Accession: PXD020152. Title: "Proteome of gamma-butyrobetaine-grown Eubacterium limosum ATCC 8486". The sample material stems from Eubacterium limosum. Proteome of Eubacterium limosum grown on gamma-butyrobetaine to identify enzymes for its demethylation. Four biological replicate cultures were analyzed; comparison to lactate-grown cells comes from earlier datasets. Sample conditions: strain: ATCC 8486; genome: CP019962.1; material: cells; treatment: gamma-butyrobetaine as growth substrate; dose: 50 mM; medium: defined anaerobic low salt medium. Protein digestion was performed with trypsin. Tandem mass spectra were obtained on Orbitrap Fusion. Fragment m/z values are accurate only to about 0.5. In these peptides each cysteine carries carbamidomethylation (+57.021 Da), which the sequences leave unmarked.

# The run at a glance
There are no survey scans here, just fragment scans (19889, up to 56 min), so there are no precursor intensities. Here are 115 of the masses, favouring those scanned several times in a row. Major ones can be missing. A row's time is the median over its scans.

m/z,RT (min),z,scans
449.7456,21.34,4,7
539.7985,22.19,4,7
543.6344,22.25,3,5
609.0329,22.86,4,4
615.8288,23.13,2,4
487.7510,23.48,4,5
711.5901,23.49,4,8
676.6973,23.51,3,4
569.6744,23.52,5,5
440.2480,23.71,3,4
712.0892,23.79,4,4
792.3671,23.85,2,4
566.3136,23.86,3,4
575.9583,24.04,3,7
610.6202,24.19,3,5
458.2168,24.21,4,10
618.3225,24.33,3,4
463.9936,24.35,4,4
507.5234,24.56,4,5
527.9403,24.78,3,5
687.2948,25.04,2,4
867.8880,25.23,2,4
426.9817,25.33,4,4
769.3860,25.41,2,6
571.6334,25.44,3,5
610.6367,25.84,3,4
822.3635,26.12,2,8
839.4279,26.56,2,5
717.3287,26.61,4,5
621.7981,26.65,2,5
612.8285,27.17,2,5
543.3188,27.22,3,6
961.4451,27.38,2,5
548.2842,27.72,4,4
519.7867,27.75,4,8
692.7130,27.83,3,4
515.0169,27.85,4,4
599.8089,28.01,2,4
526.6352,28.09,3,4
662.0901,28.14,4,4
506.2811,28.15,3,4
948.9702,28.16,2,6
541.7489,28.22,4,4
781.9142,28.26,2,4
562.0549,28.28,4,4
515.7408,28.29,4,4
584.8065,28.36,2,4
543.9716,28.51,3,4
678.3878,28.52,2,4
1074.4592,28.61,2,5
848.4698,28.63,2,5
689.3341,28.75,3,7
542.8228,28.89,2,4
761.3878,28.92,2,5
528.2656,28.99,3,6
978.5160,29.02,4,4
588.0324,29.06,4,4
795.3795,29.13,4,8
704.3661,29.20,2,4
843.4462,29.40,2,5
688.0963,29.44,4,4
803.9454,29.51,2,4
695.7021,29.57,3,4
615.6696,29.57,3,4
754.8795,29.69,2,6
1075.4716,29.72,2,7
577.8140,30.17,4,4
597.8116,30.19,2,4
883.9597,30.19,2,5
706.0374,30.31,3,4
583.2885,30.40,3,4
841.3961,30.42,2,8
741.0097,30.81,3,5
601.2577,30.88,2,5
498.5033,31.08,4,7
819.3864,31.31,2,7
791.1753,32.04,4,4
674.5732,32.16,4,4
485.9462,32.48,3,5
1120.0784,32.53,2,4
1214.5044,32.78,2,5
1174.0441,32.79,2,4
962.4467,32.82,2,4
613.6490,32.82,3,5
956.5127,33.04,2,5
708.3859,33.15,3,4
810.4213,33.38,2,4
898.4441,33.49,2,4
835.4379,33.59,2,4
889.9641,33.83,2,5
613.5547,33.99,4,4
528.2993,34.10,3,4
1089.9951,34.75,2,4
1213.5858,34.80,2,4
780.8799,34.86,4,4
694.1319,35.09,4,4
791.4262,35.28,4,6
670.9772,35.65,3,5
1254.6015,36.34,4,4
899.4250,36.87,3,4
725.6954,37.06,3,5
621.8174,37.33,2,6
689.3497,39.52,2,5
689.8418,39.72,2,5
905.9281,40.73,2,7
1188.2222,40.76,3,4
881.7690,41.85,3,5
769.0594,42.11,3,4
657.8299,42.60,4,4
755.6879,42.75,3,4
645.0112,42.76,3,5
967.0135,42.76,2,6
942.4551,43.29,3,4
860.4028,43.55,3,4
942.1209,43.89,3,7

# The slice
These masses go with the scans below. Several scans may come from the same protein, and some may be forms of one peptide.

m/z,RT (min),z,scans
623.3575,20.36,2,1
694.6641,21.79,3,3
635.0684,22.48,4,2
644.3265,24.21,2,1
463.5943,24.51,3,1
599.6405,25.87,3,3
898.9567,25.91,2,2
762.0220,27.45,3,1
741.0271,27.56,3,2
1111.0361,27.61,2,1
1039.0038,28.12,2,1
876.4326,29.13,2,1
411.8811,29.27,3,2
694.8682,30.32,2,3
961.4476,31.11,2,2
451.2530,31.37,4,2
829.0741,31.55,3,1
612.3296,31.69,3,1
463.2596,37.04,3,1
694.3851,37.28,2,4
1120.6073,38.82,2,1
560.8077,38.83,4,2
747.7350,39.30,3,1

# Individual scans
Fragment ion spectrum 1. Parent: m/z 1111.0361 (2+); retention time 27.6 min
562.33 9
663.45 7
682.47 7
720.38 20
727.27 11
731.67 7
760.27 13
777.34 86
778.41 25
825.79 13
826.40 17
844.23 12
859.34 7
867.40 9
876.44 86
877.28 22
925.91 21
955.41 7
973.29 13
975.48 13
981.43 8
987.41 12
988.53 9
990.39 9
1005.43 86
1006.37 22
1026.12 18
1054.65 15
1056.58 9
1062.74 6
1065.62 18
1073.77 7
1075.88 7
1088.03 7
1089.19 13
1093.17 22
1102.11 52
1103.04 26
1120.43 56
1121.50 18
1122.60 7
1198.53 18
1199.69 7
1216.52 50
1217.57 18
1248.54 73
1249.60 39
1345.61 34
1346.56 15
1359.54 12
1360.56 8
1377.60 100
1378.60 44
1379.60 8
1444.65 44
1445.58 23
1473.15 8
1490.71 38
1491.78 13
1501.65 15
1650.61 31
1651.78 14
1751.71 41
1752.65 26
Proposed peptides:
  LGAEVTCIEKDEVGGTCLNR | 0.99
Source protein: Dihydrolipoyl dehydrogenase (lpdA, A0AAC9QSL9)
Annotated peaks: 562.33 = y4, 663.45 = y5, 720.38 = y6, 760.27 = y7-NH3, 777.34 = y7, 778.41 = y7 isotope, 825.79 = y14++, 826.40 = b8-H2O, 859.34 = y8-NH3, 867.40 = y15-H2O++, 876.44 = y8, 877.28 = y8 isotope, 925.91 = y16++, 955.41 = b9-H2O, 973.29 = b9, 981.43 = y17-H2O++, 987.41 = y9-H2O, 988.53 = y9-H2O isotope, 990.39 = y17++, 1005.43 = y9, 1006.37 = y9 isotope, 1026.12 = y18++, 1054.65 = y19++, 1102.11 = precursor-H2O++, 1120.43 = y10, 1121.50 = y10 isotope, 1198.53 = b11-H2O, 1199.69 = b11-H2O isotope, 1216.52 = b11, 1217.57 = b11 isotope, 1248.54 = y11, 1249.60 = y11 isotope, 1345.61 = b12, 1346.56 = b12 isotope, 1359.54 = y12-H2O, 1377.60 = y12, 1378.60 = y12 isotope, 1444.65 = b13, 1445.58 = b13 isotope, 1490.71 = y13, 1491.78 = y13 isotope, 1501.65 = b14, 1650.61 = y14, 1651.78 = y14 isotope, 1751.71 = y15, 1752.65 = y15 isotope

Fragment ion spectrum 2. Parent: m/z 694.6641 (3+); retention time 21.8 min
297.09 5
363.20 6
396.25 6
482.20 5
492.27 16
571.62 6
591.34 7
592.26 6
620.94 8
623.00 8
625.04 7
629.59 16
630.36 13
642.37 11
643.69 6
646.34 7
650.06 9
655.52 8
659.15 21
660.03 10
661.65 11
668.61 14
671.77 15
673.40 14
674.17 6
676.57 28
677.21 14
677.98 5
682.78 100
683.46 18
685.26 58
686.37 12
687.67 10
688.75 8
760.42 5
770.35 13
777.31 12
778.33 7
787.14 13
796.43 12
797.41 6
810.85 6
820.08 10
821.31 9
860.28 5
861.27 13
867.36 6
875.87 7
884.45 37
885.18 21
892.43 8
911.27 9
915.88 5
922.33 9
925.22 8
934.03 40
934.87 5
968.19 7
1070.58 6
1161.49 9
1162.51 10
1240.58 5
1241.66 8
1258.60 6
Proposed peptides:
  NTVEVTKEDGSTETVETDK | 0.99
Source protein: Dihydrolipoyl dehydrogenase (lpdA, A0AAC9QSL9)
Annotated peaks: 297.09 = b3-H2O, 363.20 = y3, 492.27 = y4, 770.35 = y14++, 787.14 = b15-H2O++, 810.85 = y15-H2O++, 820.08 = y15++, 884.45 = y16++, 911.27 = b17++, 922.33 = y8, 934.03 = y17++

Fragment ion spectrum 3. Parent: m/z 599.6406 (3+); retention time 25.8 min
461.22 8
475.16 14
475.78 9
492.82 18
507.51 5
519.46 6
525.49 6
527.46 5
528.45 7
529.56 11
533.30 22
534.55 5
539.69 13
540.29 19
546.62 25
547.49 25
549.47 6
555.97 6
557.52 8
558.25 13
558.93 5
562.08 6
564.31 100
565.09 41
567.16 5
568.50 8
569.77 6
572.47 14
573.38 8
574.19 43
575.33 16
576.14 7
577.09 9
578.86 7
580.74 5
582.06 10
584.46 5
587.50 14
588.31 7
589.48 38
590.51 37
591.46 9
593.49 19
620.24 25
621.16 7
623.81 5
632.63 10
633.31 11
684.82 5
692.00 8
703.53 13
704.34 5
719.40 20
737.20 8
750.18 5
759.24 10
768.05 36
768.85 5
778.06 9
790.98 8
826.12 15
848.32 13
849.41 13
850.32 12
Proposed peptides:
  VHTGVGVAEVEVSDDGVK | 0.99
Source protein: Dihydrolipoyl dehydrogenase (lpdA, A0AAC9QSL9)
Annotated peaks: 475.16 = b10++, 533.30 = y5, 539.69 = b11++, 574.19 = y11++, 589.48 = b12++, 620.24 = y6, 621.16 = y6 isotope, 719.40 = y7, 826.12 = b17++, 848.32 = y8

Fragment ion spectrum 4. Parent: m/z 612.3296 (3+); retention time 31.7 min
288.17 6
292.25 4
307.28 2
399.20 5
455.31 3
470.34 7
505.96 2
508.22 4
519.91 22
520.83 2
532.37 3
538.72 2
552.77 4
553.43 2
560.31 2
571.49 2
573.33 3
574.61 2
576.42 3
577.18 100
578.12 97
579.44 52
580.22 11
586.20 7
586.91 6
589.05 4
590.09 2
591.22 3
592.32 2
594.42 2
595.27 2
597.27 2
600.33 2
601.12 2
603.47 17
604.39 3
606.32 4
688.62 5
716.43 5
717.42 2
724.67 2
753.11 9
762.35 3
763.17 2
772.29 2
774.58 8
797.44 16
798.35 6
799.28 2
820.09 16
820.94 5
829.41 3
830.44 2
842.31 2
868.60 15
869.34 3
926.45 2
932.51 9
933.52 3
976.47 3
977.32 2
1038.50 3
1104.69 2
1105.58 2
Proposed peptides:
  VPDFSIIHEPSPVEIR | 0.99
Source protein: Carbamoyl-phosphate synthase large subunit (B2M23_10800, A0AAC9QUL6)
Annotated peaks: 288.17 = y2, 519.91 = b9++, 532.37 = y9++, 579.44 = y15+++, 589.05 = y10++, 762.35 = y13++, 774.58 = b14++, 797.44 = y7, 798.35 = y7 isotope, 820.09 = y14++, 868.60 = y15++, 926.45 = y8, 1038.50 = b9

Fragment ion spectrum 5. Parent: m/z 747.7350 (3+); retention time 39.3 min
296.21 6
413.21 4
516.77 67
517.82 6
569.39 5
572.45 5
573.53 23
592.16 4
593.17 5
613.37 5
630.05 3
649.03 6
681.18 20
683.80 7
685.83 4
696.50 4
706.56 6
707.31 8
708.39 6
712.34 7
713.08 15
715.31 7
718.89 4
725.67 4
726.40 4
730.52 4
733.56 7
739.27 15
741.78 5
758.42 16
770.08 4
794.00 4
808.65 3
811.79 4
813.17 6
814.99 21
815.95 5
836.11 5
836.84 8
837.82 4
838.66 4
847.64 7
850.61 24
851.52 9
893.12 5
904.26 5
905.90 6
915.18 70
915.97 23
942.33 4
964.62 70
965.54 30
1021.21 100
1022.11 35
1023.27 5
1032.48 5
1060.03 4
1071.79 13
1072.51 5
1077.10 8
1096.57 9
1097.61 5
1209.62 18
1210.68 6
Proposed peptides:
  VTIVEALEQILPN[Deamidated]EDKDVSK | 0.90
Source protein: Dihydrolipoyl dehydrogenase (lpdA, A0AAC9QSL9)
Annotated peaks: 296.21 = b3-H2O, 413.21 = b4, 516.77 = y9++, 573.53 = y10++, 613.37 = b6, 630.05 = y11++, 681.18 = y18+++, 726.40 = b7, 758.42 = y13++, 814.99 = y14++, 850.61 = y15++, 915.18 = y16++, 964.62 = y17++, 1021.21 = y18++, 1032.48 = y9, 1071.79 = y19++, 1096.57 = b10, 1097.61 = b10 isotope, 1209.62 = b11, 1210.68 = b11 isotope

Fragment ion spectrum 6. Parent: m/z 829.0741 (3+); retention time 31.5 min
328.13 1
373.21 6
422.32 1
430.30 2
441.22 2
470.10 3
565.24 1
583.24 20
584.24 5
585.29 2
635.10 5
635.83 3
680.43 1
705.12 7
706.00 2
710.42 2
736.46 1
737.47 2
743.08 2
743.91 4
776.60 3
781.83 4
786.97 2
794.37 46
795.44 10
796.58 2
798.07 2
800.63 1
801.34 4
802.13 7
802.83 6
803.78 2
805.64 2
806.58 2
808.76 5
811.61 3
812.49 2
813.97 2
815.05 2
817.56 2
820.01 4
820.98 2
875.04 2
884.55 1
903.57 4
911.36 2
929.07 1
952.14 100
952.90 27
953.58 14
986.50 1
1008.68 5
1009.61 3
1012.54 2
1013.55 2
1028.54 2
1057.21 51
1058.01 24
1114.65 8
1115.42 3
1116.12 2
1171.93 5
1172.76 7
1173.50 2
Proposed peptides:
  AADDPIPGFMEGDAATRPQDVALK | 0.90
Source protein: Carbamoyl-phosphate synthase large subunit (B2M23_10800, A0AAC9QUL6)
Annotated peaks: 373.21 = b4, 470.10 = b5, 583.24 = b6, 584.24 = b6 isotope, 801.34 = y15++, 875.04 = y16++, 903.57 = y17++, 952.14 = y18++, 1008.68 = y19++, 1057.21 = y20++, 1114.65 = y21++

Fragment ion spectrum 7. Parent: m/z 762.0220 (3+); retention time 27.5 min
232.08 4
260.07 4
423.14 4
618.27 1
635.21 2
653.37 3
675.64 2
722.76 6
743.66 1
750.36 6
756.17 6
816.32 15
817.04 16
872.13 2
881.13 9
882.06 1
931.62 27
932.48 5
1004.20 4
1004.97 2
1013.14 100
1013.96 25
Proposed peptides:
  CVYTEPEVAGVGLTEKDCEK | 0.90
Source protein: Dihydrolipoyl dehydrogenase (lpdA, A0AAC9QSL9)
Annotated peaks: 232.08 = a2, 260.07 = b2, 423.14 = b3, 635.21 = b5-H2O, 653.37 = b5, 750.36 = b6, 756.17 = precursor-H2O+++, 816.32 = y15++, 872.13 = y16-H2O++, 881.13 = y16++, 931.62 = y17++, 1004.20 = y18-H2O++, 1013.14 = y18++

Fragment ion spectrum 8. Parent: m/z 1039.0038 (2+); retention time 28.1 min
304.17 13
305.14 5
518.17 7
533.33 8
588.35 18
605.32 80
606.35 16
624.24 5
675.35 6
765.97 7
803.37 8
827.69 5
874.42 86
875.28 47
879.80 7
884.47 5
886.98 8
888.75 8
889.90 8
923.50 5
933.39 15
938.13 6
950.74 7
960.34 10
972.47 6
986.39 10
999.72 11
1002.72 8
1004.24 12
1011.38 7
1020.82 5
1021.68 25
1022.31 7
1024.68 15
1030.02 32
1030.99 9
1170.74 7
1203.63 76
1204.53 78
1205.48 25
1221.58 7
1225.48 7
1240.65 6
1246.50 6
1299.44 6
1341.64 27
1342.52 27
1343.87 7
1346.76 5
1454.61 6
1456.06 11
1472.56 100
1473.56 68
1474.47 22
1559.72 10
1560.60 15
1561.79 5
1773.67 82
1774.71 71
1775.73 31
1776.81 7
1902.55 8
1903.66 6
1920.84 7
Proposed peptides:
  RSFVDNLGAQDAGVEVDER | 0.99
Source protein: Dihydrolipoyl dehydrogenase (lpdA, A0AAC9QSL9)
Annotated peaks: 304.17 = y2, 518.17 = y4, 588.35 = b5-NH3, 605.32 = b5, 606.35 = b5 isotope, 803.37 = y7, 874.42 = y8, 875.28 = y8 isotope, 972.47 = y9-NH3, 1030.02 = precursor-H2O++, 1203.63 = b11, 1341.64 = y13-NH3, 1342.52 = y13-NH3 isotope, 1454.61 = y14-H2O, 1472.56 = y14, 1473.56 = y14 isotope, 1559.72 = b15, 1773.67 = b17, 1774.71 = b17 isotope, 1920.84 = y18

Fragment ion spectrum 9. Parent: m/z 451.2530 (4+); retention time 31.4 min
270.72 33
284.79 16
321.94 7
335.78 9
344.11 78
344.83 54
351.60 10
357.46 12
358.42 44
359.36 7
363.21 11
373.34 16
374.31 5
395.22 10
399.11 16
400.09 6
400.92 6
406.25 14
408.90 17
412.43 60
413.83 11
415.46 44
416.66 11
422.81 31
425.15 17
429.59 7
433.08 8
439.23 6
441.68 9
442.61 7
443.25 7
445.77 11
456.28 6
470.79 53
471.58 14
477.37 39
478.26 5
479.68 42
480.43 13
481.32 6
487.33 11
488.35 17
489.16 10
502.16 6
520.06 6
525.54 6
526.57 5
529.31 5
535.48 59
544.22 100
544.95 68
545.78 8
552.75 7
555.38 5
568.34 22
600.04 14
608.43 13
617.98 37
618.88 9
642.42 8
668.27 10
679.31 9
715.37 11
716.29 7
Proposed peptides:
  GIHFLFEENKVN[Deamidated]LIK | 0.70
  GIHFLFEEN[Deamidated]KVNLIK | 0.30
Positional isomers that this scan does not fully resolve.
Source protein: Dihydrolipoyl dehydrogenase (lpdA, A0AAC9QSL9)
Annotated peaks, assuming the first: 284.79 = b5++, 358.42 = b6++ or y6++, 373.34 = y3, 374.31 = y3 isotope, 412.43 = y10+++, 415.46 = y7++, 422.81 = b7++, 477.37 = b12+++, 479.68 = y8++, 487.33 = b8++, 488.35 = y4, 544.22 = b9++ or y9++, 568.34 = b5, 608.43 = b10++, 617.98 = y10++

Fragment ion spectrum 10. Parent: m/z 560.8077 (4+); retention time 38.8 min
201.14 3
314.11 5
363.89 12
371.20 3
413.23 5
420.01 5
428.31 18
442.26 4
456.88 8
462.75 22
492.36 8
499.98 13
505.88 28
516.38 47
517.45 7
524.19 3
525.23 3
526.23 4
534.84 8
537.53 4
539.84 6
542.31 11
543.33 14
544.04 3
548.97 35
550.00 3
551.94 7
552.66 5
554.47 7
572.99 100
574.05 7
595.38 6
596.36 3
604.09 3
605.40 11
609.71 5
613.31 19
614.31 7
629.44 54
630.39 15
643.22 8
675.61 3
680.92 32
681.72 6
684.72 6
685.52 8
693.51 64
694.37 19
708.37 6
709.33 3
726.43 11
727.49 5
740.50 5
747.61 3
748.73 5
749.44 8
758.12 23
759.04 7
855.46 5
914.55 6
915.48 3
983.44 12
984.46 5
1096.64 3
Relative to scan 5, the neutral mass is about 0.98 Da lighter. Recurring here: that scan's b4, b6, b7, b10, y9++, y13++ and y18+++.
Proposed peptides:
  VTIVEALEQILPNEDKDVSK | 0.99
Source protein: Dihydrolipoyl dehydrogenase (lpdA, A0AAC9QSL9)
Annotated peaks: 201.14 = b2, 314.11 = b3, 363.89 = b7++, 413.23 = b4, 428.31 = b8++, 462.75 = y12+++, 492.36 = b9++, 505.88 = y13+++, 516.38 = y9++, 524.19 = b5-H2O, 542.31 = b5, 543.33 = y14+++, 548.97 = b10++, 572.99 = y10++, 595.38 = b6-H2O, 596.36 = b6-H2O isotope, 605.40 = b11++, 613.31 = b6, 614.31 = b6 isotope, 629.44 = y11++, 643.22 = y17+++, 680.92 = y18+++, 693.51 = y12++, 726.43 = b7, 727.49 = b7 isotope, 758.12 = y13++, 855.46 = b8, 914.55 = y16++, 983.44 = b9, 984.46 = b9 isotope, 1096.64 = b10

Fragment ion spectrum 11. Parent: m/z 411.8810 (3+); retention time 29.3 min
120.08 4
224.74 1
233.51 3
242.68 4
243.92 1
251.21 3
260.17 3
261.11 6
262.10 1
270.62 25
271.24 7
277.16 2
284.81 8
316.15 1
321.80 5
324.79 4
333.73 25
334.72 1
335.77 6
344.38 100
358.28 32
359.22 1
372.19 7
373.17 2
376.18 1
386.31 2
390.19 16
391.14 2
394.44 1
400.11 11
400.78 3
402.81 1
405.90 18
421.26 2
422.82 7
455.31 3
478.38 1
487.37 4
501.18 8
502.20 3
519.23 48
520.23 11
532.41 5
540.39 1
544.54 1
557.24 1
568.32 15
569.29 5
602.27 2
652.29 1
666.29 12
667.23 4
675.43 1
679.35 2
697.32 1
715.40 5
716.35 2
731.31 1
Proposed peptides:
  GIHFLFEENK | 0.99
Source protein: Dihydrolipoyl dehydrogenase (lpdA, A0AAC9QSL9)
Annotated peaks: 120.08 = imm. F, 260.17 = y4++, 261.11 = y2, 284.81 = b5++, 333.73 = y5++, 358.28 = b6++, 372.19 = y3-H2O, 390.19 = y3, 391.14 = y3 isotope, 405.90 = precursor-H2O+++, 422.82 = b7++, 455.31 = b4, 487.37 = b8++, 501.18 = y4-H2O, 519.23 = y4, 520.23 = y4 isotope, 532.41 = y8++, 568.32 = b5, 569.29 = b5 isotope, 666.29 = y5, 667.23 = y5 isotope, 715.40 = b6, 716.35 = b6 isotope

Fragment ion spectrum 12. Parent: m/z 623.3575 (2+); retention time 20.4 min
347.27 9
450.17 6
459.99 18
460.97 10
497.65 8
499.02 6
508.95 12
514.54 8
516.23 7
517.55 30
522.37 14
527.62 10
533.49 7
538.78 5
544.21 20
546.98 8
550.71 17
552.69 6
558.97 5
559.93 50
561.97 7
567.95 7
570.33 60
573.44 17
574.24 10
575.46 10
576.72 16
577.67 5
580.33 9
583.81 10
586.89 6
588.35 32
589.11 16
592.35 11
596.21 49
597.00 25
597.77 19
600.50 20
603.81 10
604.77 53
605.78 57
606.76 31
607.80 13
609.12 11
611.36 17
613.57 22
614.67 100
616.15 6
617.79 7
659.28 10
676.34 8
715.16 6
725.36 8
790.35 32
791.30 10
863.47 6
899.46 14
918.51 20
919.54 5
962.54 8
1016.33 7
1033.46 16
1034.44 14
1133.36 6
Proposed peptides:
  IVDKNTVEVTK | 0.99
Source protein: Dihydrolipoyl dehydrogenase (lpdA, A0AAC9QSL9)
Annotated peaks: 347.27 = y3, 459.99 = y8++, 517.55 = y9++, 570.33 = b5, 575.46 = y5, 614.67 = precursor-H2O++, 676.34 = y6, 790.35 = y7, 791.30 = y7 isotope, 899.46 = b8, 918.51 = y8, 919.54 = y8 isotope, 1033.46 = y9

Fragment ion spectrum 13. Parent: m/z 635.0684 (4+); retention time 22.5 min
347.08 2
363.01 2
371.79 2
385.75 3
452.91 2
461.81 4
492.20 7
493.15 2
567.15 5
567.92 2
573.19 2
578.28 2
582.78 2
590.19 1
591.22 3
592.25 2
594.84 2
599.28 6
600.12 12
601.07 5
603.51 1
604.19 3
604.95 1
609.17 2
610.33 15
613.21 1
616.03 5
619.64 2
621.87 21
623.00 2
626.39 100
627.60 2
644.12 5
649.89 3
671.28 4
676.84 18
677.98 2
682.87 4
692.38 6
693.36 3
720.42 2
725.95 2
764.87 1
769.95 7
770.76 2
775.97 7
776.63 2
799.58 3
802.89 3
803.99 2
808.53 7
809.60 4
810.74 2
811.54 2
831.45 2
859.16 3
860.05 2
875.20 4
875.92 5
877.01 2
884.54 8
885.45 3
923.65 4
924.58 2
Relative to scan 2, this peptide measures about 455.27 Da heavier. Shared peaks include that scan's y3, y4 and y16++.
Proposed peptides:
  IVDKNTVEVTKEDGSTETVETDK | 0.99
Source protein: Dihydrolipoyl dehydrogenase (lpdA, A0AAC9QSL9)
Annotated peaks: 363.01 = y3, 492.20 = y4, 493.15 = y4 isotope, 610.33 = b17-H2O+++ or b17-NH3+++, 671.28 = b6, 676.84 = b19-H2O+++, 692.38 = y6, 693.36 = y6 isotope, 884.54 = y16++

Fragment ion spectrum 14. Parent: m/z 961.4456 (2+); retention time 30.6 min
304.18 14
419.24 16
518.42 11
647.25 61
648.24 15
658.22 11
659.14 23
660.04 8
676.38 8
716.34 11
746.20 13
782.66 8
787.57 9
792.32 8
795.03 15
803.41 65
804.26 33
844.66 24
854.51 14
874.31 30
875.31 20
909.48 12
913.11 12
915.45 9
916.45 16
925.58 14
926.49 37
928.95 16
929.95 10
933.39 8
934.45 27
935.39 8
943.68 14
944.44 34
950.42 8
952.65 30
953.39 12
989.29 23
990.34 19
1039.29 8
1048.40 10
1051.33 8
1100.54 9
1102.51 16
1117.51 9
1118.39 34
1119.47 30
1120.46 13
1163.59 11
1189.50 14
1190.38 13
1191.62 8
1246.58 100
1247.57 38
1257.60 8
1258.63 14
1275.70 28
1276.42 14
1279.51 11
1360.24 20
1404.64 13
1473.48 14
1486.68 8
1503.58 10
Against scan 8, the neutral mass is about 155.12 Da lighter. Shared peaks include that scan's y2, y4, y7 and y8. Moved by the same mass: that scan's b11 to 1048.40 (b10 here), b15 to 1404.64 (b14 here).
Proposed peptides:
  SFVDNLGAQ[Deamidated]DAGVEVDER | 0.98
Source protein: Dihydrolipoyl dehydrogenase (lpdA, A0AAC9QSL9)
Annotated peaks: 304.18 = y2, 419.24 = y3, 518.42 = y4, 647.25 = y5, 658.22 = b6-H2O, 659.14 = b6-NH3, 660.04 = b6-NH3 isotope, 676.38 = b6, 716.34 = b7-NH3, 746.20 = y6, 795.03 = y15++, 803.41 = y7, 844.66 = y16++, 874.31 = y8, 875.31 = y8 isotope, 915.45 = b9-H2O, 916.45 = b9-NH3, 933.39 = b9, 952.65 = precursor-H2O++, 989.29 = y9, 990.34 = y9 isotope, 1048.40 = b10, 1100.54 = y10-H2O, 1102.51 = b11-NH3, 1118.39 = y10, 1189.50 = y11, 1190.38 = y11 isotope, 1246.58 = y12, 1247.57 = y12 isotope, 1257.60 = b13-H2O, 1258.63 = b13-NH3, 1275.70 = b13, 1404.64 = b14, 1473.48 = y14, 1486.68 = b15-NH3, 1503.58 = b15

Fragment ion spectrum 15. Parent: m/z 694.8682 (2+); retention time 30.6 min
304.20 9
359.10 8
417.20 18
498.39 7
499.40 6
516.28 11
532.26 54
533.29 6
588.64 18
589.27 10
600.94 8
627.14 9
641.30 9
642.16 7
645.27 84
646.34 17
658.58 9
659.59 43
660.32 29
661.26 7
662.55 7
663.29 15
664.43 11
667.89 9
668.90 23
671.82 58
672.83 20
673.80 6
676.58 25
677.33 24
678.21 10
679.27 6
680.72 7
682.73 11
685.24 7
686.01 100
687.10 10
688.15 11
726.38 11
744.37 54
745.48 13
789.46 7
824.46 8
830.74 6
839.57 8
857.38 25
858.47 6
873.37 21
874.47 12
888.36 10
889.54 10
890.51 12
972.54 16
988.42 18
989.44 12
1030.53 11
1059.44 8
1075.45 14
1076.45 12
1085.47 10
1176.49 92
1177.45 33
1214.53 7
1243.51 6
Proposed peptides:
  VITSDEVLDLER | 0.99
Source protein: Dihydrolipoyl dehydrogenase (lpdA, A0AAC9QSL9)
Annotated peaks: 304.20 = y2, 417.20 = y3, 516.28 = b5, 532.26 = y4, 533.29 = y4 isotope, 588.64 = y10++, 645.27 = y5 or b6, 686.01 = precursor-H2O++, 726.38 = y6-H2O or b7-H2O, 744.37 = y6, 745.48 = y6 isotope, 857.38 = b8, 858.47 = b8 isotope, 873.37 = y7, 874.47 = y7 isotope, 972.54 = b9, 988.42 = y8, 989.44 = y8 isotope, 1075.45 = y9, 1076.45 = y9 isotope, 1085.47 = b10, 1176.49 = y10, 1177.45 = y10 isotope, 1214.53 = b11

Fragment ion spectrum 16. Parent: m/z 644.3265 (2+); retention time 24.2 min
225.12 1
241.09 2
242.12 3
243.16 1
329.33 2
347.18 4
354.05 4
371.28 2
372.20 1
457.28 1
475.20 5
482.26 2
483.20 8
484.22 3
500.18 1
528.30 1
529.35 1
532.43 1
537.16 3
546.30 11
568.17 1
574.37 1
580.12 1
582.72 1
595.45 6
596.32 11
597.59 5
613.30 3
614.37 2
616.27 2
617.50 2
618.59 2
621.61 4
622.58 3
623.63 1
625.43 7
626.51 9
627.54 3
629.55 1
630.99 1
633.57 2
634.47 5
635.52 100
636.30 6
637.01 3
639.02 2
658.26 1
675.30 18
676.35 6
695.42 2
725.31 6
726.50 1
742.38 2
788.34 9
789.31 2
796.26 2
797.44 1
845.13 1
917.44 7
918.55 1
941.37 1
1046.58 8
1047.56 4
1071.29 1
Proposed peptides:
  QLEELEAQEAK | 0.99
Source protein: Serine--tRNA ligase (serS, A0AAC9QUM4)
Annotated peaks: 242.12 = b2, 347.18 = y3, 354.05 = b3-NH3, 475.20 = y4, 482.26 = b4-H2O, 483.20 = b4-NH3, 484.22 = b4-NH3 isotope, 546.30 = y5, 596.32 = b5-NH3, 613.30 = b5, 635.52 = precursor-H2O++, 675.30 = y6, 676.35 = y6 isotope, 725.31 = b6-NH3, 726.50 = b6-NH3 isotope, 788.34 = y7, 789.31 = y7 isotope, 796.26 = b7-NH3, 797.44 = b7-NH3 isotope, 917.44 = y8, 918.55 = y8 isotope, 1046.58 = y9, 1047.56 = y9 isotope

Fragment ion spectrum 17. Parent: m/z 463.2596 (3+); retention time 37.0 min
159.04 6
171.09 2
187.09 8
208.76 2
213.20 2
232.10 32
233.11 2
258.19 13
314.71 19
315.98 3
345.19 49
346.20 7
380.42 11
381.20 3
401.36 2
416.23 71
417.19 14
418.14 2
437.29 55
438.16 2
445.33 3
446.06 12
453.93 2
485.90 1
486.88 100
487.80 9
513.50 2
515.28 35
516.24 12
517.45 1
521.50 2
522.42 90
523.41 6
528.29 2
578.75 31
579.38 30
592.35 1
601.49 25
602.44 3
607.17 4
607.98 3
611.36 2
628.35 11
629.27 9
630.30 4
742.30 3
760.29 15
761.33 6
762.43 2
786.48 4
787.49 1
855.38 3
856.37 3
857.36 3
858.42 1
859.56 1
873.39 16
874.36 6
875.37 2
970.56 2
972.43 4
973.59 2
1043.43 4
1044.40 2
Proposed peptides:
  SVEAEIMLVAIGR | 0.99
Source protein: Dihydrolipoyl dehydrogenase (lpdA, A0AAC9QSL9)
Annotated peaks: 159.04 = a2, 187.09 = b2, 232.10 = y2, 258.19 = y5++, 314.71 = y6++, 315.98 = b3, 345.19 = y3, 380.42 = y7++, 416.23 = y4, 417.19 = y4 isotope, 486.88 = b9++, 515.28 = y5, 522.42 = b10++, 578.75 = b11++, 601.49 = y11++, 628.35 = y6, 760.29 = b7, 761.33 = b7 isotope, 873.39 = b8, 874.36 = b8 isotope, 972.43 = b9, 973.59 = b9 isotope, 1043.43 = b10, 1044.40 = b10 isotope

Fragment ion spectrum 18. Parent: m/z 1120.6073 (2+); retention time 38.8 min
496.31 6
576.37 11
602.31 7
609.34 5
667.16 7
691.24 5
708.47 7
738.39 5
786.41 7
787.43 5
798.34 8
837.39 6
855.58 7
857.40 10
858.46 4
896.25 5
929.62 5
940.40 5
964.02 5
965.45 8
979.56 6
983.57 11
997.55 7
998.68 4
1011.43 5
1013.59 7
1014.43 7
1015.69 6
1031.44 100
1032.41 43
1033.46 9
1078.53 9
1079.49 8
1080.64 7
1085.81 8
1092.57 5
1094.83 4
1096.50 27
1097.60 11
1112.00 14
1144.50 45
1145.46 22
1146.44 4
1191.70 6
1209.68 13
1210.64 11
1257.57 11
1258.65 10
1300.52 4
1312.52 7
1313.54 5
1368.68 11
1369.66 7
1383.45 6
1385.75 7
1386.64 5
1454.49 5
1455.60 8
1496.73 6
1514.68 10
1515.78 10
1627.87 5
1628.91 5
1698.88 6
Proposed peptides:
  VTIVEALEQILPNEDKDVSK | 0.99
Source protein: Dihydrolipoyl dehydrogenase (lpdA, A0AAC9QSL9)
Annotated peaks: 576.37 = y5, 691.24 = y6, 708.47 = b7-H2O, 837.39 = b8-H2O, 964.02 = y17++, 965.45 = b9-H2O, 983.57 = b9, 1014.43 = y9-NH3, 1031.44 = y9, 1032.41 = y9 isotope, 1078.53 = b10-H2O, 1096.50 = b10, 1097.60 = b10 isotope, 1144.50 = y10, 1145.46 = y10 isotope, 1191.70 = b11-H2O, 1209.68 = b11, 1210.64 = b11 isotope, 1257.57 = y11, 1258.65 = y11 isotope, 1368.68 = y12-NH3, 1369.66 = y12-NH3 isotope, 1385.75 = y12, 1386.64 = y12 isotope, 1496.73 = y13-H2O, 1514.68 = y13, 1515.78 = y13 isotope, 1627.87 = y14, 1628.91 = y14 isotope, 1698.88 = y15

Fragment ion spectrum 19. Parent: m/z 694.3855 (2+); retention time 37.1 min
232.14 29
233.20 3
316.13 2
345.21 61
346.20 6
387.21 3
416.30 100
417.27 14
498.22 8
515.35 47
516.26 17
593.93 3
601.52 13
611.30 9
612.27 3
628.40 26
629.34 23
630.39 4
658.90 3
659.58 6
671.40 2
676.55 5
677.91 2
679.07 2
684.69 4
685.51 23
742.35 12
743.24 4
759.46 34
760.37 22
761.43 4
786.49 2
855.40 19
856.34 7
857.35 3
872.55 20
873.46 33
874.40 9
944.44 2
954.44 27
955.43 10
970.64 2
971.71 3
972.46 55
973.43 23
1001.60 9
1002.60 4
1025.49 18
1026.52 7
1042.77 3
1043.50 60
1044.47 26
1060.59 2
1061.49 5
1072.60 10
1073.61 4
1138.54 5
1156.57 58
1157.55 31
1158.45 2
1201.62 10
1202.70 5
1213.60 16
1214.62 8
The same neutral mass as scan 17, in a different charge state and at about the same time. Shared peaks include scan 17's b9, b10, y2, y3, y4, y5, y6 and y11++.
Proposed peptides:
  SVEAEIMLVAIGR | 0.99
Source protein: Dihydrolipoyl dehydrogenase (lpdA, A0AAC9QSL9)
Annotated peaks: 232.14 = y2, 316.13 = b3, 345.21 = y3, 387.21 = b4, 416.30 = y4, 417.27 = y4 isotope, 498.22 = b5-H2O, 515.35 = y5, 516.26 = b5, 601.52 = y11++, 611.30 = b6-H2O, 612.27 = b6-H2O isotope, 628.40 = y6, 629.34 = b6, 630.39 = b6 isotope, 685.51 = precursor-H2O++, 742.35 = b7-H2O, 743.24 = b7-H2O isotope, 759.46 = y7, 760.37 = b7, 761.43 = b7 isotope, 855.40 = b8-H2O, 856.34 = b8-H2O isotope, 872.55 = y8, 873.46 = b8, 874.40 = b8 isotope, 954.44 = b9-H2O, 955.43 = b9-H2O isotope, 972.46 = b9, 973.43 = b9 isotope, 1001.60 = y9, 1002.60 = y9 isotope, 1025.49 = b10-H2O, 1026.52 = b10-H2O isotope, 1043.50 = b10, 1044.47 = b10 isotope, 1072.60 = y10, 1073.61 = y10 isotope, 1138.54 = b11-H2O, 1156.57 = b11, 1157.55 = b11 isotope, 1201.62 = y11, 1202.70 = y11 isotope, 1213.60 = b12, 1214.62 = b12 isotope

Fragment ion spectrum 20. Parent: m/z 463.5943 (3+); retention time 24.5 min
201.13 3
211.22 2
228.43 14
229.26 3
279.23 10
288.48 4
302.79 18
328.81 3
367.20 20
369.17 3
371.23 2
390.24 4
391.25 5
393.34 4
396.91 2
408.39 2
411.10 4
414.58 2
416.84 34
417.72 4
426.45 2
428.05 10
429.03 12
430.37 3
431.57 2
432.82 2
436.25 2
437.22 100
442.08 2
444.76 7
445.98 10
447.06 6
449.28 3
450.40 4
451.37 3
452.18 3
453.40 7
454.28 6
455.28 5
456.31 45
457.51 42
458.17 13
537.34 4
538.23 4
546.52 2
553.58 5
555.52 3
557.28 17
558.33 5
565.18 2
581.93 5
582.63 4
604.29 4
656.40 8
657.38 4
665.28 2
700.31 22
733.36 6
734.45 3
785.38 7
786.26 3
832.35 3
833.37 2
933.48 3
Proposed peptides:
  GHLQPAEVTPALR | 0.99
Source protein: Carbamoyl-phosphate synthase large subunit (B2M23_10800, A0AAC9QUL6)
Annotated peaks: 279.23 = y5++, 302.79 = b6++, 328.81 = y6++, 367.20 = b7++, 393.34 = y7++, 416.84 = b8++, 429.03 = y8++, 436.25 = b4, 456.31 = y4, 557.28 = y5, 558.33 = y5 isotope, 604.29 = b6, 656.40 = y6, 733.36 = b7, 734.45 = b7 isotope, 785.38 = y7, 786.26 = y7 isotope, 832.35 = b8, 933.48 = b9

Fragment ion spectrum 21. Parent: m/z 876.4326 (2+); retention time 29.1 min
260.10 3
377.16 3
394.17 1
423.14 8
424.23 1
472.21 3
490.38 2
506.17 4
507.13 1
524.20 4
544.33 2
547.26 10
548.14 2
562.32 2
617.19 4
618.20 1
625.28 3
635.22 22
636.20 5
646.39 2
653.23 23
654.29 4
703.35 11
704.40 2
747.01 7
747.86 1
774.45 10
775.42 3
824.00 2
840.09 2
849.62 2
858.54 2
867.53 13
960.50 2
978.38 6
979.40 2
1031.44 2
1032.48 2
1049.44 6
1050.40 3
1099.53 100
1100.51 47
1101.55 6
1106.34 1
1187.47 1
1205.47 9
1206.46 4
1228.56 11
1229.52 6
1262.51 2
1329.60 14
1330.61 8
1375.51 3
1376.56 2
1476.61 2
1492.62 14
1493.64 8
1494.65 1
Relative to scan 7, the neutral mass is about 532.19 Da lighter. Shared peaks include scan 7's b2, b3 and b5. Moved by the same mass, divided by the ion's charge: scan 7's y18++ to 747.01 (y14++ here).
Proposed peptides:
  CVYTEPEVAGVGLTEK | 0.99
Source protein: Dihydrolipoyl dehydrogenase (lpdA, A0AAC9QSL9)
Annotated peaks: 260.10 = b2, 377.16 = y3, 423.14 = b3, 424.23 = b3 isotope, 472.21 = y4-H2O, 490.38 = y4, 506.17 = b4-H2O, 507.13 = b4-H2O isotope, 524.20 = b4, 547.26 = y5, 548.14 = y5 isotope, 625.28 = a5, 635.22 = b5-H2O, 646.39 = y6, 653.23 = b5, 654.29 = b5 isotope, 703.35 = y7, 704.40 = y7 isotope, 747.01 = y14++, 774.45 = y8, 775.42 = y8 isotope, 867.53 = precursor-H2O++, 960.50 = b8-H2O, 978.38 = b8, 979.40 = b8 isotope, 1031.44 = b9-H2O, 1049.44 = b9, 1050.40 = b9 isotope, 1099.53 = y11, 1100.51 = y11 isotope, 1187.47 = b11-H2O, 1205.47 = b11, 1206.46 = b11 isotope, 1228.56 = y12, 1229.52 = y12 isotope, 1262.51 = b12, 1329.60 = y13, 1330.61 = y13 isotope, 1375.51 = b13, 1376.56 = b13 isotope, 1492.62 = y14, 1493.64 = y14 isotope

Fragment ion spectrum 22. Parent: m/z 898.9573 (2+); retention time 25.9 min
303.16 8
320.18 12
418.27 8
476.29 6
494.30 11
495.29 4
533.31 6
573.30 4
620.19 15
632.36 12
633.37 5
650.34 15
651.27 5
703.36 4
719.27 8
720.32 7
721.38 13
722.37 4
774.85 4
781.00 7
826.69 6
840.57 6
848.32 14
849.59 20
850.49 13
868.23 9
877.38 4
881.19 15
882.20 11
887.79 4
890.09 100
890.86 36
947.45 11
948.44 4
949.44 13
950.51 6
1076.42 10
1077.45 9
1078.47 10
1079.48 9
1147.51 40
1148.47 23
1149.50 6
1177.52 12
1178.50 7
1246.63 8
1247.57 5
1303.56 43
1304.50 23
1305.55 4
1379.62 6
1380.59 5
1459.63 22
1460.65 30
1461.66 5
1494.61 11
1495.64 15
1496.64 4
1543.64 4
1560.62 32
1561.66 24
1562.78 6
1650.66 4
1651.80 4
Same neutral mass as scan 3, at another charge and at about the same time. Recurring here: scan 3's y6, y7 and y8.
Proposed peptides:
  VHTGVGVAEVEVSDDGVK | 0.99
Source protein: Dihydrolipoyl dehydrogenase (lpdA, A0AAC9QSL9)
Annotated peaks: 303.16 = y3, 320.18 = b3-H2O, 418.27 = y4, 476.29 = b5-H2O, 494.30 = b5, 495.29 = b5 isotope, 620.19 = y6, 632.36 = b7-H2O, 633.37 = b7-H2O isotope, 650.34 = b7, 651.27 = b7 isotope, 703.36 = b8-H2O, 719.27 = y7, 721.38 = b8, 722.37 = b8 isotope, 781.00 = y16++, 848.32 = y8, 849.59 = y17++, 890.09 = precursor-H2O++, 947.45 = y9, 948.44 = y9 isotope, 949.44 = b10, 950.51 = b10 isotope, 1076.42 = y10, 1078.47 = b11, 1147.51 = y11, 1148.47 = y11 isotope, 1177.52 = b12, 1178.50 = b12 isotope, 1303.56 = y13, 1304.50 = y13 isotope, 1379.62 = b14, 1380.59 = b14 isotope, 1459.63 = y15, 1494.61 = b15, 1543.64 = y16-NH3, 1560.62 = y16, 1561.66 = y16 isotope, 1650.66 = b17, 1651.80 = b17 isotope

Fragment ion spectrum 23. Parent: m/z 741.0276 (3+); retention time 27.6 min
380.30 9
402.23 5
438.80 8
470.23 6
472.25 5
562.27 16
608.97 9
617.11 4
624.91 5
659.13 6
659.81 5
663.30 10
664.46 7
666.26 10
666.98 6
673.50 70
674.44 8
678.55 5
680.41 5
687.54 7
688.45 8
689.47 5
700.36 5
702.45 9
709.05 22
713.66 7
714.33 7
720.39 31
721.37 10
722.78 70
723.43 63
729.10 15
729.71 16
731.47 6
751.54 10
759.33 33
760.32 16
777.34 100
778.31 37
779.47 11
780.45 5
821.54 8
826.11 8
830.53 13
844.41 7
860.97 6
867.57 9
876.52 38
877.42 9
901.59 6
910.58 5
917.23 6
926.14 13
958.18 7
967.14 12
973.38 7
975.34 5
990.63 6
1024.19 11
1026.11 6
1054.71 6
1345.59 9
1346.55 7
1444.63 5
Same neutral mass as scan 1, at another charge and at about the same time. Recurring here: that scan's y5, y6, y7, y14++, y16++, y17++, y18++ and y19++.
Proposed peptides:
  LGAEVTCIEKDEVGGTCLNR | 0.99
Source protein: Dihydrolipoyl dehydrogenase (lpdA, A0AAC9QSL9)
Annotated peaks: 402.23 = y3, 438.80 = y8++, 470.23 = b5, 562.27 = y4, 608.97 = b11++, 624.91 = y11++, 663.30 = y5, 673.50 = b12++, 680.41 = y12-H2O++, 720.39 = y6, 721.37 = y6 isotope, 722.78 = b13++, 731.47 = b7, 751.54 = b14++, 759.33 = y7-H2O, 777.34 = y7, 778.31 = y7 isotope, 821.54 = b16-H2O++, 826.11 = y14++, 830.53 = b16++, 844.41 = b8, 867.57 = y15-H2O++, 876.52 = y8 or y15++, 901.59 = b17-H2O++, 910.58 = b17++, 926.14 = y16++, 967.14 = b18++, 973.38 = b9, 990.63 = y17++, 1024.19 = b19++, 1026.11 = y18++, 1054.71 = y19++, 1345.59 = b12, 1346.55 = b12 isotope, 1444.63 = b13

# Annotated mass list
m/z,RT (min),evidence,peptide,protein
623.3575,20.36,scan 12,IVDKNTVEVTK,lpdA
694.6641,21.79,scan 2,NTVEVTKEDGSTETVETDK,lpdA
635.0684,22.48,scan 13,IVDKNTVEVTKEDGSTETVETDK,lpdA
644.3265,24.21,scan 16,QLEELEAQEAK,serS
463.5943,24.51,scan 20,GHLQPAEVTPALR,Carbamoyl-phosphate synthase large subunit (A0AAC9QUL6)
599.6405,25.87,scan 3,VHTGVGVAEVEVSDDGVK,lpdA
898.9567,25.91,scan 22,VHTGVGVAEVEVSDDGVK,lpdA
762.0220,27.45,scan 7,CVYTEPEVAGVGLTEKDCEK,lpdA
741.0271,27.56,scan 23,LGAEVTCIEKDEVGGTCLNR,lpdA
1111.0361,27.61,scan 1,LGAEVTCIEKDEVGGTCLNR,lpdA
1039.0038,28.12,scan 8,RSFVDNLGAQDAGVEVDER,lpdA
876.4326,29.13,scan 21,CVYTEPEVAGVGLTEK,lpdA
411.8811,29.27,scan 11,GIHFLFEENK,lpdA
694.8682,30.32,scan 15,VITSDEVLDLER,lpdA
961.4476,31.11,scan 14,SFVDNLGAQ[Deamidated]DAGVEVDER,lpdA
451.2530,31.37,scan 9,GIHFLFEENKVN[Deamidated]LIK (site uncertain),lpdA
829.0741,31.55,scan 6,AADDPIPGFMEGDAATRPQDVALK,Carbamoyl-phosphate synthase large subunit (A0AAC9QUL6)
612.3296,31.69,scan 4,VPDFSIIHEPSPVEIR,Carbamoyl-phosphate synthase large subunit (A0AAC9QUL6)
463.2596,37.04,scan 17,SVEAEIMLVAIGR,lpdA
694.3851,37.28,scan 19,SVEAEIMLVAIGR,lpdA
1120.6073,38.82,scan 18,VTIVEALEQILPNEDKDVSK,lpdA
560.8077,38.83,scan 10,VTIVEALEQILPNEDKDVSK,lpdA
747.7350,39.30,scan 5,VTIVEALEQILPN[Deamidated]EDKDVSK,lpdA

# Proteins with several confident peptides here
- Scans 1, 2, 3, 5, 7, 8, 9, 10, 11, 12, 13, 14, 15, 17, 18, 19, 21, 22 and 23: 14 peptides of Dihydrolipoyl dehydrogenase (lpdA, A0AAC9QSL9). These scans cover residues 22-41, 94-108, 113-135, 157-168, 196-215, 228-245, 253-284 and 342-361 of its 457 residues.
- Scans 4, 6 and 20: 3 peptides of Carbamoyl-phosphate synthase large subunit (B2M23_10800, A0AAC9QUL6). These scans cover residues 113-136, 219-231 and 303-318 of its 376 residues.